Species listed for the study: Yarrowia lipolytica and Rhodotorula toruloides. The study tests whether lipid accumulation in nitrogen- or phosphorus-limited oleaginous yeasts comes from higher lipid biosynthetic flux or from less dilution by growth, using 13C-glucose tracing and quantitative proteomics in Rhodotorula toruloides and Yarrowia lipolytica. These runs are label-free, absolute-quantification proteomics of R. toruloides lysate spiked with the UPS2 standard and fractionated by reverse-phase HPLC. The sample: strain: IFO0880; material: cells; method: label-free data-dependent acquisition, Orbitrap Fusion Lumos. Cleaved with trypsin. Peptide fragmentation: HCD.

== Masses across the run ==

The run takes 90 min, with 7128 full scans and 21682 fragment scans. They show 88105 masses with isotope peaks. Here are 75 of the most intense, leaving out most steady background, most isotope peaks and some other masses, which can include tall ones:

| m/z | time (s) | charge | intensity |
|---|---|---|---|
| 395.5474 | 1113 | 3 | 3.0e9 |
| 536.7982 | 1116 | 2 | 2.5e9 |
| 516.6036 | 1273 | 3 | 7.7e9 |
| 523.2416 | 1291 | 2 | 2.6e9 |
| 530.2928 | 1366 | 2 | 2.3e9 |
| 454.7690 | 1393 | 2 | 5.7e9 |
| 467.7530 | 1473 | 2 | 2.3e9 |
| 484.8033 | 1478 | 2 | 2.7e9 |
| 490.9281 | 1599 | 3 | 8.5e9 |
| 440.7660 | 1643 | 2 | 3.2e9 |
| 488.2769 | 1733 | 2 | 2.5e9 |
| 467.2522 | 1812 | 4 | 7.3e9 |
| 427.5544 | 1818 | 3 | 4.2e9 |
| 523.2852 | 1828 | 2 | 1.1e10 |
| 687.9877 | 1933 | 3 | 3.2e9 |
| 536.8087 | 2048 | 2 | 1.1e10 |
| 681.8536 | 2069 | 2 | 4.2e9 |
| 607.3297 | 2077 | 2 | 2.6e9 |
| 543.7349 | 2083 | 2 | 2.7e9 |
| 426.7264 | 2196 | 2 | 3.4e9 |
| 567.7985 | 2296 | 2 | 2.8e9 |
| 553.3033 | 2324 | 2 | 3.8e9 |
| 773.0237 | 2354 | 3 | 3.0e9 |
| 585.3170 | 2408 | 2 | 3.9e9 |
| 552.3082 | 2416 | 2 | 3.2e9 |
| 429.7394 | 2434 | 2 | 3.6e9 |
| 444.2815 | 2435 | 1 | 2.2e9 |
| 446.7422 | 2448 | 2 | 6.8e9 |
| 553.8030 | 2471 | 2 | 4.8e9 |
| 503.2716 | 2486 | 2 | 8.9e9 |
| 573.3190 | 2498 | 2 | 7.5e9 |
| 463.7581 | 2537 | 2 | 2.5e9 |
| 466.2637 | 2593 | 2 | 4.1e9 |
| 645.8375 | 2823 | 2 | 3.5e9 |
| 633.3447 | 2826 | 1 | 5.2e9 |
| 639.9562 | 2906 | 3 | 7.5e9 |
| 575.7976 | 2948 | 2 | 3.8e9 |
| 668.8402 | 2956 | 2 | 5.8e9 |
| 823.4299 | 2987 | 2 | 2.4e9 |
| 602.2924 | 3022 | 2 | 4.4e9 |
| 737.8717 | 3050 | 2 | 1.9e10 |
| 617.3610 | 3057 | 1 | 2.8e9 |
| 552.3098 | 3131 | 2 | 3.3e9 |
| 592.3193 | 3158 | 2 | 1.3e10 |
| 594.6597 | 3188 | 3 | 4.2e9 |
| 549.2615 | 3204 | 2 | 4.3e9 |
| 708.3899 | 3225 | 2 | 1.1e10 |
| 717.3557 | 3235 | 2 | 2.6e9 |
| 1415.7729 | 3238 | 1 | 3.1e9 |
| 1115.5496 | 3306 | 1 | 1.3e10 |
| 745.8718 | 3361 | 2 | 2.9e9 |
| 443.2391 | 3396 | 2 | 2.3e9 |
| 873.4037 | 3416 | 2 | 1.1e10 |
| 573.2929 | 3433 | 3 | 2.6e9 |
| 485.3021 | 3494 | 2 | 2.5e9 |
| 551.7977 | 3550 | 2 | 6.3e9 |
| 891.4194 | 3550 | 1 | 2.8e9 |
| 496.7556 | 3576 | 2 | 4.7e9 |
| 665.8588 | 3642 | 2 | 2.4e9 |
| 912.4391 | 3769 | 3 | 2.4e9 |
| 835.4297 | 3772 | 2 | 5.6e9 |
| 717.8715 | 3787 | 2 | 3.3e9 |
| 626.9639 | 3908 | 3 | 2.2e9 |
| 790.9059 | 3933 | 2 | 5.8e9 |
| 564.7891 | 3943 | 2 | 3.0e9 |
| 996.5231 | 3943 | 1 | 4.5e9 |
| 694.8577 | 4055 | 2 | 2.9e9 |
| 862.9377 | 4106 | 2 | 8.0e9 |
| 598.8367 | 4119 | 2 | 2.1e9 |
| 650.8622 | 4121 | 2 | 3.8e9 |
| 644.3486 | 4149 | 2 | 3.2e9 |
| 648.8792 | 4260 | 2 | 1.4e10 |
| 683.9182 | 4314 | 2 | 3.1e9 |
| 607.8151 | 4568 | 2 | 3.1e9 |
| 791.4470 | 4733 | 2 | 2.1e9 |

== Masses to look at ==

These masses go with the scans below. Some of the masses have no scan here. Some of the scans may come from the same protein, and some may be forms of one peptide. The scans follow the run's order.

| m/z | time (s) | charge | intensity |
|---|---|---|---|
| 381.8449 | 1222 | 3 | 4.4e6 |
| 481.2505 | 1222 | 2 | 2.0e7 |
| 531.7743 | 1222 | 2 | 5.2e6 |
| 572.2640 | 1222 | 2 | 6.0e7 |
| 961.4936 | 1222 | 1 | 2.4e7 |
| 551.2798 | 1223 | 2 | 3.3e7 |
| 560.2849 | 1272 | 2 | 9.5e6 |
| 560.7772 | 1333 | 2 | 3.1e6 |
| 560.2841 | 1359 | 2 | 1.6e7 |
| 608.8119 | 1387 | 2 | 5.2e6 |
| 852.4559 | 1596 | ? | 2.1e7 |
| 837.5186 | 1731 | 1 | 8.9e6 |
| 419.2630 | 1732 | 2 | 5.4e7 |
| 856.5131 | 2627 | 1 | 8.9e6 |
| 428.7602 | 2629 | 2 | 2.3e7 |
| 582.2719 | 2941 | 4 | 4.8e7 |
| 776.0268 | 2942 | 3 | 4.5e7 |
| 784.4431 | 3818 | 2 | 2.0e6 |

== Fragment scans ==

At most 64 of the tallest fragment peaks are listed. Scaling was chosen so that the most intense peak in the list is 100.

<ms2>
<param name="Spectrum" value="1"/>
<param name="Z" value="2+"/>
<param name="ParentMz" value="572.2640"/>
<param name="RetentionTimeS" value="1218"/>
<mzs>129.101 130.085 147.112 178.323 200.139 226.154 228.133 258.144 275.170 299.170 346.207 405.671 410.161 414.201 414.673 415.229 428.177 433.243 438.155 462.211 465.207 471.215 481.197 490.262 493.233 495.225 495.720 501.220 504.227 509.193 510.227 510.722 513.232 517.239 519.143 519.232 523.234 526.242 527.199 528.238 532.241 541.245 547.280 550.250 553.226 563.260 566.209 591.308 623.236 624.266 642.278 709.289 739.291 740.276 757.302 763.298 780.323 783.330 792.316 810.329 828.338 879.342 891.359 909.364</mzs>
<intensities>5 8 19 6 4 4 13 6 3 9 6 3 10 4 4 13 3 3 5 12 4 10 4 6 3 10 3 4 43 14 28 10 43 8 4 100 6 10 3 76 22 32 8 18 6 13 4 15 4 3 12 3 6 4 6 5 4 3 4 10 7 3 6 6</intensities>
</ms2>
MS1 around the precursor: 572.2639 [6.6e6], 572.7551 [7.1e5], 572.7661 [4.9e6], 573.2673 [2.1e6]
Proposed peptide: GTIADATGSAQK and an aluminium ion in place of three protons (+23.958 Da), position not fixed by the fragments, probability 90%
What each peak is:
y1 +K: 147.11
y2 +Q: 275.17
y3 +A: 346.21
y4 +S: 433.24
y5 +G: 490.26
y6 +T: 591.31
y10²⁺: 493.23
b6: 553.23
y1-H2O: 129.10
y1-NH3: 130.09
y2-NH3: 258.14
y4-H2O: 415.23
y8-H2O: 783.33
y9-NH3²⁺: 428.18
b9-H2O: 780.32
precursor-H2O²⁺: 563.26

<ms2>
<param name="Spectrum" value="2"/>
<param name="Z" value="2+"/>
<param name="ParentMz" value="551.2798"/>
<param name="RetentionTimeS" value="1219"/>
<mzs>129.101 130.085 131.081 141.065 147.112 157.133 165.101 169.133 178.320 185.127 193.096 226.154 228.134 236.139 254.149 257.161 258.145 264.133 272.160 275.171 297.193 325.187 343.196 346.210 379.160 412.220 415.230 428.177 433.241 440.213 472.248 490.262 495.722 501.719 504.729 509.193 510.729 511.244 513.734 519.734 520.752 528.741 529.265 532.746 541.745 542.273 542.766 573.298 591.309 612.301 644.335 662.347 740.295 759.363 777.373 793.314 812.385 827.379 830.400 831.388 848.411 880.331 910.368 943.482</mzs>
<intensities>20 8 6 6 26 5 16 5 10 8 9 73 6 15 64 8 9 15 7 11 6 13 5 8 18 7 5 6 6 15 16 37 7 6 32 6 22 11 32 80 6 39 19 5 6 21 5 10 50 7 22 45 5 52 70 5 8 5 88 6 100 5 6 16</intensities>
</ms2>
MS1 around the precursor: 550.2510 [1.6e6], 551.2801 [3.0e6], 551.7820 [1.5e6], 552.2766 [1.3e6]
Compared with scan 1, this peptide measures about 41.97 Da lighter. Recurring here: that scan's y1, y2, y3, y4, y5 and y6. Shifted by that mass, divided by the ion's charge: scan 1's y10²⁺ to 472.25.
Proposed peptide: GTIAD[-18.0106]ATGSAQK, probability 60%; else GT[-18.0106]IADATGSAQK, probability 25%; else something unlisted, probability 15%
Too few site-determining ions to place the modification firmly.
What each peak is (first sequence):
y1 +K: 147.11
y2 +Q: 275.17
y3 +A: 346.21
y4 +S: 433.24
y5 +G: 490.26
y6 +T: 591.31
y7 +A: 662.35
y8 +D[-18.0106]: 759.36
y9 +A: 830.40
y10 +I: 943.48
y10²⁺: 472.25
b3 +GTI: 272.16
b4 +A: 343.20
b5 +D[-18.0106]: 440.21
b7 +AT: 612.30
b10 +GSA: 827.38
y1-H2O: 129.10
y1-NH3: 130.09
y2-H2O: 257.16
y2-NH3: 258.15
y4-H2O: 415.23
y6-H2O: 573.30
y7-H2O: 644.34
y9-H2O: 812.39
b2-H2O: 141.07
b3-H2O: 254.15
b4-H2O: 325.19
a2: 131.08
a5: 412.22
precursor-H2O²⁺: 542.27
precursor-NH3²⁺: 542.77
IA-CO internal: 157.13
IA internal: 185.13

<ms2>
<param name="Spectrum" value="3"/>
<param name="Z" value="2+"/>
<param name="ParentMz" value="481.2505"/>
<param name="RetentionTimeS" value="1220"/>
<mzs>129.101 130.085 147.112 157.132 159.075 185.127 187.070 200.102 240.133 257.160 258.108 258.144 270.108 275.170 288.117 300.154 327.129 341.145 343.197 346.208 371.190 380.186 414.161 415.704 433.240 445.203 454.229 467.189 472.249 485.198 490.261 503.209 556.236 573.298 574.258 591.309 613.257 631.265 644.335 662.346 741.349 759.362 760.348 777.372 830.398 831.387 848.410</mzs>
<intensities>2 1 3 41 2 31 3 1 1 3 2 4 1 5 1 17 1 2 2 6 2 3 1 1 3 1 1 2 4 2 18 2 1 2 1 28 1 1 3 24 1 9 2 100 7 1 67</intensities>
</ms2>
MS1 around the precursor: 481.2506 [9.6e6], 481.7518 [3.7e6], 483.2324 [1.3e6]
Relative to scan 1, this peptide measures about 182.03 Da lighter. The two peak together, so the shorter may have broken off the longer in the ion source. Recurring here: that scan's y1, y2, y3, y4, y5 and y6. Moved by the same mass: scan 1's b6 to 371.19 (b4 here).
Proposed peptide: IADATGSAQK, probability 99%
What each peak is:
y1 +K: 147.11
y2 +Q: 275.17
y3 +A: 346.21
y4 +S: 433.24
y5 +G: 490.26
y6 +T: 591.31
y7 +A: 662.35
y8 +D: 777.37
y9 +A: 848.41
b2 +IA: 185.13
b3 +D: 300.15
b4 +A: 371.19
y1-H2O: 129.10
y1-NH3: 130.09
y2-H2O: 257.16
y2-NH3: 258.14
y6-H2O: 573.30
y7-H2O: 644.34
y8-H2O: 759.36
y8-NH3: 760.35
y8-H2O²⁺: 380.19
y9-H2O: 830.40
y9-NH3: 831.39
y9-H2O²⁺: 415.70
b5-H2O: 454.23
a2: 157.13
a4: 343.20
TG internal: 159.08
AD internal: 187.07
AQ internal: 200.10
ADA internal: 258.11
DAT-H2O internal: 270.11
DAT internal: 288.12

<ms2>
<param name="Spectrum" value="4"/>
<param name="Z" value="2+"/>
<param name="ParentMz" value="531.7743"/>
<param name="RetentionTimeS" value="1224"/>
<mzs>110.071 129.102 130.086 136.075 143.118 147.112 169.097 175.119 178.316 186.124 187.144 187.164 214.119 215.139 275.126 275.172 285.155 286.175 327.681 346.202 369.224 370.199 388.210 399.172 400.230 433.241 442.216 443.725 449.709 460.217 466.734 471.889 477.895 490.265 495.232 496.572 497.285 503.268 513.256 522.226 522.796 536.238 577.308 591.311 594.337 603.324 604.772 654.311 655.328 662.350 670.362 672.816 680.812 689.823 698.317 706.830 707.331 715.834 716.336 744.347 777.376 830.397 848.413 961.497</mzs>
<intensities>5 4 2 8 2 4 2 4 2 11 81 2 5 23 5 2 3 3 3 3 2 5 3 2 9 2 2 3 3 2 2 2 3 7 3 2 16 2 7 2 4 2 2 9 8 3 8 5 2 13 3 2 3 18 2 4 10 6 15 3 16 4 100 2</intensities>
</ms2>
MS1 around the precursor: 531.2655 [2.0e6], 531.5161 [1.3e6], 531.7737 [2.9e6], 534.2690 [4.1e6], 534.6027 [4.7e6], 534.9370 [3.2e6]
Against scan 3, this peptide measures about 101.05 Da heavier. The two peak together, so the shorter may have broken off the longer in the ion source. Recurring here: that scan's y1, y2, y4, y5, y6, y7, y8 and y9. Shifted by that mass: that scan's b2 to 286.18 (b3 here).
Proposed peptide: TIADATGSAQK, probability 99%
What each peak is:
y1 +K: 147.11
y2 +Q: 275.17
y4 +SA: 433.24
y5 +G: 490.27
y6 +T: 591.31
y7 +A: 662.35
y8 +D: 777.38
y9 +A: 848.41
y10 +I: 961.50
b2 +TI: 215.14
b3 +A: 286.18
y1-H2O: 129.10
y1-NH3: 130.09
y9-H2O: 830.40
a2: 187.14

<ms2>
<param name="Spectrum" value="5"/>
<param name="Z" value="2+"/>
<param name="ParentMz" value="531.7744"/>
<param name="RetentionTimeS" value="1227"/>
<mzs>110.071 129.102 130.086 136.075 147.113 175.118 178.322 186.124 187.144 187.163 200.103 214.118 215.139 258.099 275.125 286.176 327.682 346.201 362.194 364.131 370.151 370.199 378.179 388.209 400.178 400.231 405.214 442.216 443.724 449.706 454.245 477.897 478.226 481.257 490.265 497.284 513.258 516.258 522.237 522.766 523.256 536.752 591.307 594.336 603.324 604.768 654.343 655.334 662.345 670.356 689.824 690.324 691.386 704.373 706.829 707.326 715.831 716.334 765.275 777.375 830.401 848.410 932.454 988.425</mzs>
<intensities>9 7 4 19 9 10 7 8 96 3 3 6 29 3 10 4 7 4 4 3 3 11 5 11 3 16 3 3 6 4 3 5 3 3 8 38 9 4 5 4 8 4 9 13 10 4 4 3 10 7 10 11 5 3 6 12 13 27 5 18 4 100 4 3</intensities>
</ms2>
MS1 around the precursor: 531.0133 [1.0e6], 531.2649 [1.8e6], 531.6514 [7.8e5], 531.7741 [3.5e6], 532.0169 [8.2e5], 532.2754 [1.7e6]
The same precursor as scan 4 and at about the same time. The peaks in common include scan 4's b2, b3, y1, y5, y6, y7, y8 and y9.
Proposed peptide: TIADATGSAQK, probability 99%
What each peak is:
y1 +K: 147.11
y5: 490.27
y6 +T: 591.31
y7 +A: 662.35
y8 +D: 777.38
y9 +A: 848.41
y10²⁺ +I: 481.26
b2 +TI: 215.14
b3 +A: 286.18
y1-H2O: 129.10
y1-NH3: 130.09
y9-H2O: 830.40
a2: 187.14
precursor-H2O²⁺: 522.77
precursor-NH3²⁺: 523.26
AQ internal: 200.10

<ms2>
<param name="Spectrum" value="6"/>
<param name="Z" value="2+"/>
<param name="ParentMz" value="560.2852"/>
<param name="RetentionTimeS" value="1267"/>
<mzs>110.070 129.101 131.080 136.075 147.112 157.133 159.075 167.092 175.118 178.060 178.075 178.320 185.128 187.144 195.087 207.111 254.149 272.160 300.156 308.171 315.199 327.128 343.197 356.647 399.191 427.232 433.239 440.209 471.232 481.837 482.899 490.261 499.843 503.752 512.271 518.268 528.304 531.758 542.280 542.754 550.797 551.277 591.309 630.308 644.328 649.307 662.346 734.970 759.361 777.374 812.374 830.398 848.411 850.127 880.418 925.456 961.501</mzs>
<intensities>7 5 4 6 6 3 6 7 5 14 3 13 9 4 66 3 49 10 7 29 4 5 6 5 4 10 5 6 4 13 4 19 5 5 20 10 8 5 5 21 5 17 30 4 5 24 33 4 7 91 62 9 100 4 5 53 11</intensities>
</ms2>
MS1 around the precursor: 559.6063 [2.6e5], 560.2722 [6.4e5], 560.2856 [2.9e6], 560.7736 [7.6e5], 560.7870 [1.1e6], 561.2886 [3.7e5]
Compared with scan 1, the neutral mass is about 23.96 Da lighter. The peaks in common include scan 1's y1, y4, y5 and y6.
Proposed peptide: GTIADATGSAQK, probability 99%
What each peak is:
y1 +K: 147.11
y4 +SAQ: 433.24
y5 +G: 490.26
y6 +T: 591.31
y7 +A: 662.35
y8 +D: 777.37
y9 +A: 848.41
y10 +I: 961.50
b2 +GT: 159.08
b3 +I: 272.16
b4 +A: 343.20
b7 +DAT: 630.31
y1-H2O: 129.10
y8-H2O: 759.36
y9-H2O: 830.40
b3-H2O: 254.15
b5-H2O: 440.21
a2: 131.08
precursor-H2O²⁺: 551.28
IA-CO internal: 157.13
IA internal: 185.13
IAD internal: 300.16
Likely co-fragmented peptide: GHIYMTANGR [z=2] - y1 175.12, b2 195.09, b3 308.17, b4 471.23, y5 518.27, y6 649.31, y7 812.37, y8 925.46

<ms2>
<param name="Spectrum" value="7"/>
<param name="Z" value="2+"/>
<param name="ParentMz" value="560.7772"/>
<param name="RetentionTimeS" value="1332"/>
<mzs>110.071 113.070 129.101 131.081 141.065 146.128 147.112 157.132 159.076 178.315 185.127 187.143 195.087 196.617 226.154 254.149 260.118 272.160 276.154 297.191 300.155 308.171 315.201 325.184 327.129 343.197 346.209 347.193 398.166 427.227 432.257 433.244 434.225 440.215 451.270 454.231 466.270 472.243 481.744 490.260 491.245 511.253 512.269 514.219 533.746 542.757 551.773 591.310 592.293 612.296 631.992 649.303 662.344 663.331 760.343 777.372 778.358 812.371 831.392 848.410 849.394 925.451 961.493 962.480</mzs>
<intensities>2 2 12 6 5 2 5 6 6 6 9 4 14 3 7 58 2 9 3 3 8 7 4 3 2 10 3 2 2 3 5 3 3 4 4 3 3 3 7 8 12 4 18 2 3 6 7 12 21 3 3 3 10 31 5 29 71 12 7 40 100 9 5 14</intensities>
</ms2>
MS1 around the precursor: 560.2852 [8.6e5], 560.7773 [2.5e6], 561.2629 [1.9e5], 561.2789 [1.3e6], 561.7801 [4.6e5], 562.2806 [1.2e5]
Compared with scan 6, this peptide measures about 0.98 Da heavier. Recurring here: that scan's b2, b3, b4 and y1. Moved by the same mass: that scan's y4 to 434.23, y5 to 491.25, y6 to 592.29, y7 to 663.33, y8 to 778.36.
Proposed peptide: GTIADATGSAQ[+0.9840]K, probability 99%
What each peak is:
y1 +K: 147.11
y2 +Q[+0.9840]: 276.15
y3 +A: 347.19
y4 +S: 434.23
y5 +G: 491.25
y6 +T: 592.29
y7 +A: 663.33
y8 +D: 778.36
y9 +A: 849.39
y10 +I: 962.48
y10²⁺: 481.74
b2 +GT: 159.08
b3 +I: 272.16
b4 +A: 343.20
y1-H2O: 129.10
y8-H2O: 760.34
y9-H2O: 831.39
b2-H2O: 141.07
b3-H2O: 254.15
b4-H2O: 325.18
b5-H2O: 440.22
b6-H2O: 511.25
b7-H2O: 612.30
a2: 131.08
a4: 315.20
precursor-H2O²⁺: 551.77
IA-CO internal: 157.13
IA internal: 185.13
IAD internal: 300.16

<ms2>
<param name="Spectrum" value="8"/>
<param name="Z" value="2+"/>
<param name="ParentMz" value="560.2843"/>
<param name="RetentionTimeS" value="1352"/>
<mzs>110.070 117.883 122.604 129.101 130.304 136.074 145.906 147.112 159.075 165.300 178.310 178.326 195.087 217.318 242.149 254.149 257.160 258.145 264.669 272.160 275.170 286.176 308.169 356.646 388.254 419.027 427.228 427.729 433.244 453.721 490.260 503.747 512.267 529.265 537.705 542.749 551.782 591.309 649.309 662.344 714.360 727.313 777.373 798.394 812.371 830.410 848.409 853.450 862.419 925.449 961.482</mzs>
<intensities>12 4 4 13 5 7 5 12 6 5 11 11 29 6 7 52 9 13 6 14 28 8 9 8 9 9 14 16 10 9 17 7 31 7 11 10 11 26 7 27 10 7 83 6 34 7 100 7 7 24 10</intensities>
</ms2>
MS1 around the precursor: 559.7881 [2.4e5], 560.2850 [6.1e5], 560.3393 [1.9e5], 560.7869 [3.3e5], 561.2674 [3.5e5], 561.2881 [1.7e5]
Same precursor as scan 6. Recurring here: that scan's b3, y1, y4, y5, y6, y7, y8 and y9.
Proposed peptide: GTIADATGSAQK, probability 99%
What each peak is:
y1 +K: 147.11
y2 +Q: 275.17
y4 +SA: 433.24
y5 +G: 490.26
y6 +T: 591.31
y7 +A: 662.34
y8 +D: 777.37
y9 +A: 848.41
b2 +GT: 159.08
b3 +I: 272.16
b6 +ADA: 529.27
y1-H2O: 129.10
y2-H2O: 257.16
y2-NH3: 258.15
b3-H2O: 254.15
TIA internal: 286.18

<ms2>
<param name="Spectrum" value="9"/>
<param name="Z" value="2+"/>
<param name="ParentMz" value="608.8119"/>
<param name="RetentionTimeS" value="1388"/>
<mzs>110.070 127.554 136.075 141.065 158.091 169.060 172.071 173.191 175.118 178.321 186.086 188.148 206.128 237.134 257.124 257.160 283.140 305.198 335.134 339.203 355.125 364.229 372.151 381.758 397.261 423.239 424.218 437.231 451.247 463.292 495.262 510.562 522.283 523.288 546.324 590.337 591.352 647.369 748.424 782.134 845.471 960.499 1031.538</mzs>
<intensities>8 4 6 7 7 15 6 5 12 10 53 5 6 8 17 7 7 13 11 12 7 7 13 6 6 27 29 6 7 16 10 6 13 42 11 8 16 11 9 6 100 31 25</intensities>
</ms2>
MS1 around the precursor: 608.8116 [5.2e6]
Proposed peptide: ANADPTTTGQLK, probability 99%
What each peak is:
y5: 546.32
y6 +T: 647.37
y7 +T: 748.42
y8 +P: 845.47
y8²⁺: 423.24
y9 +D: 960.50
y10 +A: 1031.54
b2 +AN: 186.09
b3 +A: 257.12
b4 +D: 372.15
b2-NH3: 169.06
b4-NH3: 355.13
a2: 158.09

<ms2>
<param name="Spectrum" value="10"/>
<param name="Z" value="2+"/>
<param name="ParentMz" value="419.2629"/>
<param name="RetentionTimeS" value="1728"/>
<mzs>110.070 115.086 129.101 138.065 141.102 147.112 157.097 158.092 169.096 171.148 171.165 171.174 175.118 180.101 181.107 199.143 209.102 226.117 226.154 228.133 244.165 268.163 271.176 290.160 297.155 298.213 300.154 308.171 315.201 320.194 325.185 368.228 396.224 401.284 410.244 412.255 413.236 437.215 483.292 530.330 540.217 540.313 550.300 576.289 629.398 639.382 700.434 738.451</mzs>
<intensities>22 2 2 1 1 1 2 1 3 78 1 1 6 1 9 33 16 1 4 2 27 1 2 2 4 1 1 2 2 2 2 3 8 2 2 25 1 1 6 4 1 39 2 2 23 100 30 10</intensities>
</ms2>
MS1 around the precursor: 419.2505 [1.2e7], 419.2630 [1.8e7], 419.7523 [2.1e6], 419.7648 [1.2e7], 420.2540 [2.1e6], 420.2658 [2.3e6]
Proposed peptide: VVVGAPAPK, probability 99%
What each peak is:
y1 +K: 147.11
y2 +P: 244.17
y3 +A: 315.20
y4 +P: 412.26
y5 +A: 483.29
y6 +G: 540.31
y7 +V: 639.38
y7²⁺: 320.19
y8 +V: 738.45
b2 +VV: 199.14
b3 +V: 298.21
y1-H2O: 129.10
y2-H2O: 226.15
a2: 171.15
AP-CO internal: 141.10
VG internal: 157.10
AP internal: 169.10
GAP internal: 226.12
VGA internal: 228.13
GAPA internal: 297.16
VGAP internal: 325.19

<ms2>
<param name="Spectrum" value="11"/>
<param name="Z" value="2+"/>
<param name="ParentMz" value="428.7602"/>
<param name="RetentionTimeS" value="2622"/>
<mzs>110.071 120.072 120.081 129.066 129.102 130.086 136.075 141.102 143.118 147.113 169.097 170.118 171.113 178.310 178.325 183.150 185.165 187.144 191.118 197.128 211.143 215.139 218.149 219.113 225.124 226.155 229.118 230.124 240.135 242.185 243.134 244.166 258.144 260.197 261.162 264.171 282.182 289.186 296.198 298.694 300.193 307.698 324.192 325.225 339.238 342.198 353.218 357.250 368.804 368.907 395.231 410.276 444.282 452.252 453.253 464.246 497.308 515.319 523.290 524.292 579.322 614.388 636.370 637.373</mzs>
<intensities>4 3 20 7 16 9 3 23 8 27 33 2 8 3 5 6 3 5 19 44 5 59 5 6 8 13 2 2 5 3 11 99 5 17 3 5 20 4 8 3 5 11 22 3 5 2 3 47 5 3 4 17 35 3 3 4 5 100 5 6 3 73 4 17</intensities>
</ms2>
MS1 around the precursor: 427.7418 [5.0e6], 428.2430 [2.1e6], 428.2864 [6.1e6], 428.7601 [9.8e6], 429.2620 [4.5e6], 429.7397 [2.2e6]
Proposed peptide: EIVASLPK, probability 99%
What each peak is:
y1 +K: 147.11
y2 +P: 244.17
y3 +L: 357.25
y4 +S: 444.28
y5 +A: 515.32
y6 +V: 614.39
y6²⁺: 307.70
b2 +EI: 243.13
y1-H2O: 129.10
y1-NH3: 130.09
y2-H2O: 226.16
y3-H2O: 339.24
y5-H2O: 497.31
y6-H2O²⁺: 298.69
b2-H2O: 225.12
b3-H2O: 324.19
b4-H2O: 395.23
a2: 215.14
VA-CO internal: 143.12
VA internal: 171.11
LP-CO internal: 183.15
LP internal: 211.14
VAS-H2O internal: 240.14
VAS internal: 258.14

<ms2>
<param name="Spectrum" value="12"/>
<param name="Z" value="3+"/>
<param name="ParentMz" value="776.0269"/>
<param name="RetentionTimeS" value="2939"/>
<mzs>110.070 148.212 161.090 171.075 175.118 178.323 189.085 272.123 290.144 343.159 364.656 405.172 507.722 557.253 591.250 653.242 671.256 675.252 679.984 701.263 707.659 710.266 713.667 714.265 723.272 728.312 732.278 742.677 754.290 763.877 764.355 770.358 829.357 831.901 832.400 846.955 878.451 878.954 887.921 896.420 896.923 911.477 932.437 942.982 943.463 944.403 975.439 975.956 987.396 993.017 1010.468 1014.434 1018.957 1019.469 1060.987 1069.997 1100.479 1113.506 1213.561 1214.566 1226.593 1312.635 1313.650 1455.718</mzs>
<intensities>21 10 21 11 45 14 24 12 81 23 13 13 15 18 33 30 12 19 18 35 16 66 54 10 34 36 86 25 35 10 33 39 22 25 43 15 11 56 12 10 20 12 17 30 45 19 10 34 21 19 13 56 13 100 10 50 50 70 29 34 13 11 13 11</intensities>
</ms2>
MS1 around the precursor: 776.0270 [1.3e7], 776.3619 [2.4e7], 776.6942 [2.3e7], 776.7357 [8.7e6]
Proposed peptide: TSTSSAEHADLIVANTHWDDR, probability 99%
What each peak is:
y1 +R: 175.12
y2 +D: 290.14
y3 +D: 405.17
y4 +W: 591.25
y5 +H: 728.31
y5²⁺: 364.66
y6 +T: 829.36
y8 +AN: 1014.43
y8²⁺: 507.72
y9 +V: 1113.51
y9²⁺: 557.25
y10 +I: 1226.59
y14²⁺: 831.90
y15²⁺ +E: 896.42
b2 +TS: 189.09
b10: 987.40
b11 +L: 1100.48
b12 +I: 1213.56
b13 +V: 1312.64
b19²⁺: 1018.96
y15-NH3²⁺: 887.92
y19-NH3²⁺: 1060.99
b2-H2O: 171.08
b3-H2O: 272.12
a2: 161.09
precursor-NH3³⁺: 770.36
imm. H: 110.07
y14²⁺+i: 832.40
y15²⁺+i: 896.92
b12+i: 1214.57
b13+i: 1313.65

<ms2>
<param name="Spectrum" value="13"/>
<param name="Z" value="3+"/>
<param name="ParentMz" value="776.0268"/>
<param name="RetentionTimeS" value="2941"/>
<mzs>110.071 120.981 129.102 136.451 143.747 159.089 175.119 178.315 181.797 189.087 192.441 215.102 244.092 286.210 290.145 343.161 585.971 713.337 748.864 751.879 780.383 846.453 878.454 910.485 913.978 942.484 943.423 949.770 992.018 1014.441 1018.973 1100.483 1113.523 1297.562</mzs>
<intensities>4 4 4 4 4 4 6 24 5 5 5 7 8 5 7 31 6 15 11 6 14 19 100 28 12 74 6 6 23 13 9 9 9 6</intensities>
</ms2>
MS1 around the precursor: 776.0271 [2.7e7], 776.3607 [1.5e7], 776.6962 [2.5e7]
Same precursor as scan 12 and at about the same time. The peaks in common include scan 12's b2, b11, b19²⁺, y1, y2, y8 and y9.
Proposed peptide: TSTSSAEHADLIVANTHWDDR, probability 90%
What each peak is:
y1 +R: 175.12
y2 +D: 290.15
y8: 1014.44
y9 +V: 1113.52
y19³⁺: 713.34
b2 +TS: 189.09
b11: 1100.48
b19²⁺: 1018.97
imm. H: 110.07
imm. W: 159.09

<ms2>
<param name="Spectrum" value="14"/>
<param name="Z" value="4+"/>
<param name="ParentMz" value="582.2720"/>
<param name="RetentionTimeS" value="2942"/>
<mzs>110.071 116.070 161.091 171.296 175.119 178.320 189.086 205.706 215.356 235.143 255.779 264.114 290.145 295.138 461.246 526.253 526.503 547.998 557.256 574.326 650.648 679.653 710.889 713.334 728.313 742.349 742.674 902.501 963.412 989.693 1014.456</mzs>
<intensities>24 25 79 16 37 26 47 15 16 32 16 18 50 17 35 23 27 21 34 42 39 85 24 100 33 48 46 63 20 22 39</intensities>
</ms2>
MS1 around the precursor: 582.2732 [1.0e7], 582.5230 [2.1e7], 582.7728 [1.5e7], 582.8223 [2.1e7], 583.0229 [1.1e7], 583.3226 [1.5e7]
Same neutral mass as scan 12, at another charge and at about the same time. Recurring here: that scan's b2, y1, y2, y5, y8 and y9²⁺.
Proposed peptide: TSTSSAEHADLIVANTHWDDR, probability 90%
What each peak is:
y1 +R: 175.12
y2 +D: 290.15
y5 +HWD: 728.31
y8 +ANT: 1014.46
y9²⁺ +V: 557.26
y17³⁺: 650.65
y19³⁺ +TS: 713.33
y20³⁺ +S: 742.35
b2 +TS: 189.09
b19³⁺: 679.65
a2: 161.09
imm. H: 110.07

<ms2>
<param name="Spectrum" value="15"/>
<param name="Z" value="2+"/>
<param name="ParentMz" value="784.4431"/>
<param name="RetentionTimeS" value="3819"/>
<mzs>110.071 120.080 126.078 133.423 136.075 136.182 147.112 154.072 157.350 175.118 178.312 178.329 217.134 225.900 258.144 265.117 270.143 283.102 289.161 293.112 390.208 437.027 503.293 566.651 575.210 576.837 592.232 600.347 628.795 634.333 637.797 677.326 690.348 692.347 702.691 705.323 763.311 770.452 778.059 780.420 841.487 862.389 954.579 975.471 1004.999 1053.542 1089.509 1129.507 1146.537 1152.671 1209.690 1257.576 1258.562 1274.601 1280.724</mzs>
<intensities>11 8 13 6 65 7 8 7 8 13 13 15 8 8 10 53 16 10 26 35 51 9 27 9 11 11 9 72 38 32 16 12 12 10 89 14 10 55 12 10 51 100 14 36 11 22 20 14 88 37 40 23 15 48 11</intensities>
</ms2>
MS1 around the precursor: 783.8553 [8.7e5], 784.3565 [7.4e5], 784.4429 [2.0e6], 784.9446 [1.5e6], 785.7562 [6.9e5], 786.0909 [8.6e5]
Proposed peptide: SSLAGPTLAGIPVTQR, probability 99%
What each peak is:
y1 +R: 175.12
y4 +VTQ: 503.29
y5 +P: 600.35
y7 +GI: 770.45
y8 +A: 841.49
y9 +L: 954.58
y11 +PT: 1152.67
y11²⁺: 576.84
y12 +G: 1209.69
y13 +A: 1280.72
b3-H2O: 270.14
b9-H2O: 780.42

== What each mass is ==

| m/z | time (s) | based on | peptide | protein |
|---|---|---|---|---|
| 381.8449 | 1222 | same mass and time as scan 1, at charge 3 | GTIADATGSAQK and an aluminium ion in place of three protons (+23.958 Da), position not fixed by the fragments | Adenylate kinase (A0A0K3CHK1) |
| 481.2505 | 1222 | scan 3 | IADATGSAQK | Adenylate kinase (A0A0K3CHK1) |
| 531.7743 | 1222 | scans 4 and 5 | TIADATGSAQK | Adenylate kinase (A0A0K3CHK1) |
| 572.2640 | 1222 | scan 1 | GTIADATGSAQK with an aluminium ion in place of three protons (+23.958 Da); the site is not settled | Adenylate kinase (A0A0K3CHK1) |
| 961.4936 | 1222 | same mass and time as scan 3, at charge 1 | IADATGSAQK | Adenylate kinase (A0A0K3CHK1) |
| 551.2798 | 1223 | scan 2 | GTIAD[-18.0106]ATGSAQK (site uncertain) | Adenylate kinase (A0A0K3CHK1) |
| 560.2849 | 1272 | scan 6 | GTIADATGSAQK | Adenylate kinase (A0A0K3CHK1) |
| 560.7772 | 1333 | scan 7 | GTIADATGSAQ[+0.9840]K | Adenylate kinase (A0A0K3CHK1) |
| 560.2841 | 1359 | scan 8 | GTIADATGSAQK | Adenylate kinase (A0A0K3CHK1) |
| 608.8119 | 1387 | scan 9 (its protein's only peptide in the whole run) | ANADPTTTGQLK | Uncharacterized protein (A0A0K3CDT8) (rests on one peptide) |
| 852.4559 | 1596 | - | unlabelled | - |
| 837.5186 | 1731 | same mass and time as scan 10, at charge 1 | VVVGAPAPK | Uroporphyrin-III C-methyltransferase (A0A0K3CUD8) |
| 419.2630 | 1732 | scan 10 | VVVGAPAPK | Uroporphyrin-III C-methyltransferase (A0A0K3CUD8) |
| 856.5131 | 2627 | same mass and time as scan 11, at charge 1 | EIVASLPK | Uroporphyrin-III C-methyltransferase (A0A0K3CUD8) |
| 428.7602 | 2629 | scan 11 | EIVASLPK | Uroporphyrin-III C-methyltransferase (A0A0K3CUD8) |
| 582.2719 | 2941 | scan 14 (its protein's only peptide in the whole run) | TSTSSAEHADLIVANTHWDDR | Endonuclease/exonuclease/phosphatase (A0A2T0AH83) (rests on one peptide) |
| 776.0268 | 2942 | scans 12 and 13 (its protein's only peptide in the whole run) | TSTSSAEHADLIVANTHWDDR | Endonuclease/exonuclease/phosphatase (A0A2T0AH83) (rests on one peptide) |
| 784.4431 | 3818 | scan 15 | SSLAGPTLAGIPVTQR | Uroporphyrin-III C-methyltransferase (A0A0K3CUD8) |

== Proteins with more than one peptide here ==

- Scans 1, 2, 3, 4, 5, 6, 7 and 8: 3 peptides of Adenylate kinase (FGENESH: predicted gene_7.363, A0A0K3CHK1). These scans cover residues 654-665 of its 891 residues.
- Scans 10, 11 and 15: 3 peptides of Uroporphyrin-III C-methyltransferase (FGENESH: predicted gene_14.267, A0A0K3CUD8). These scans cover residues 55-63, 213-220 and 491-506 of its 673 residues.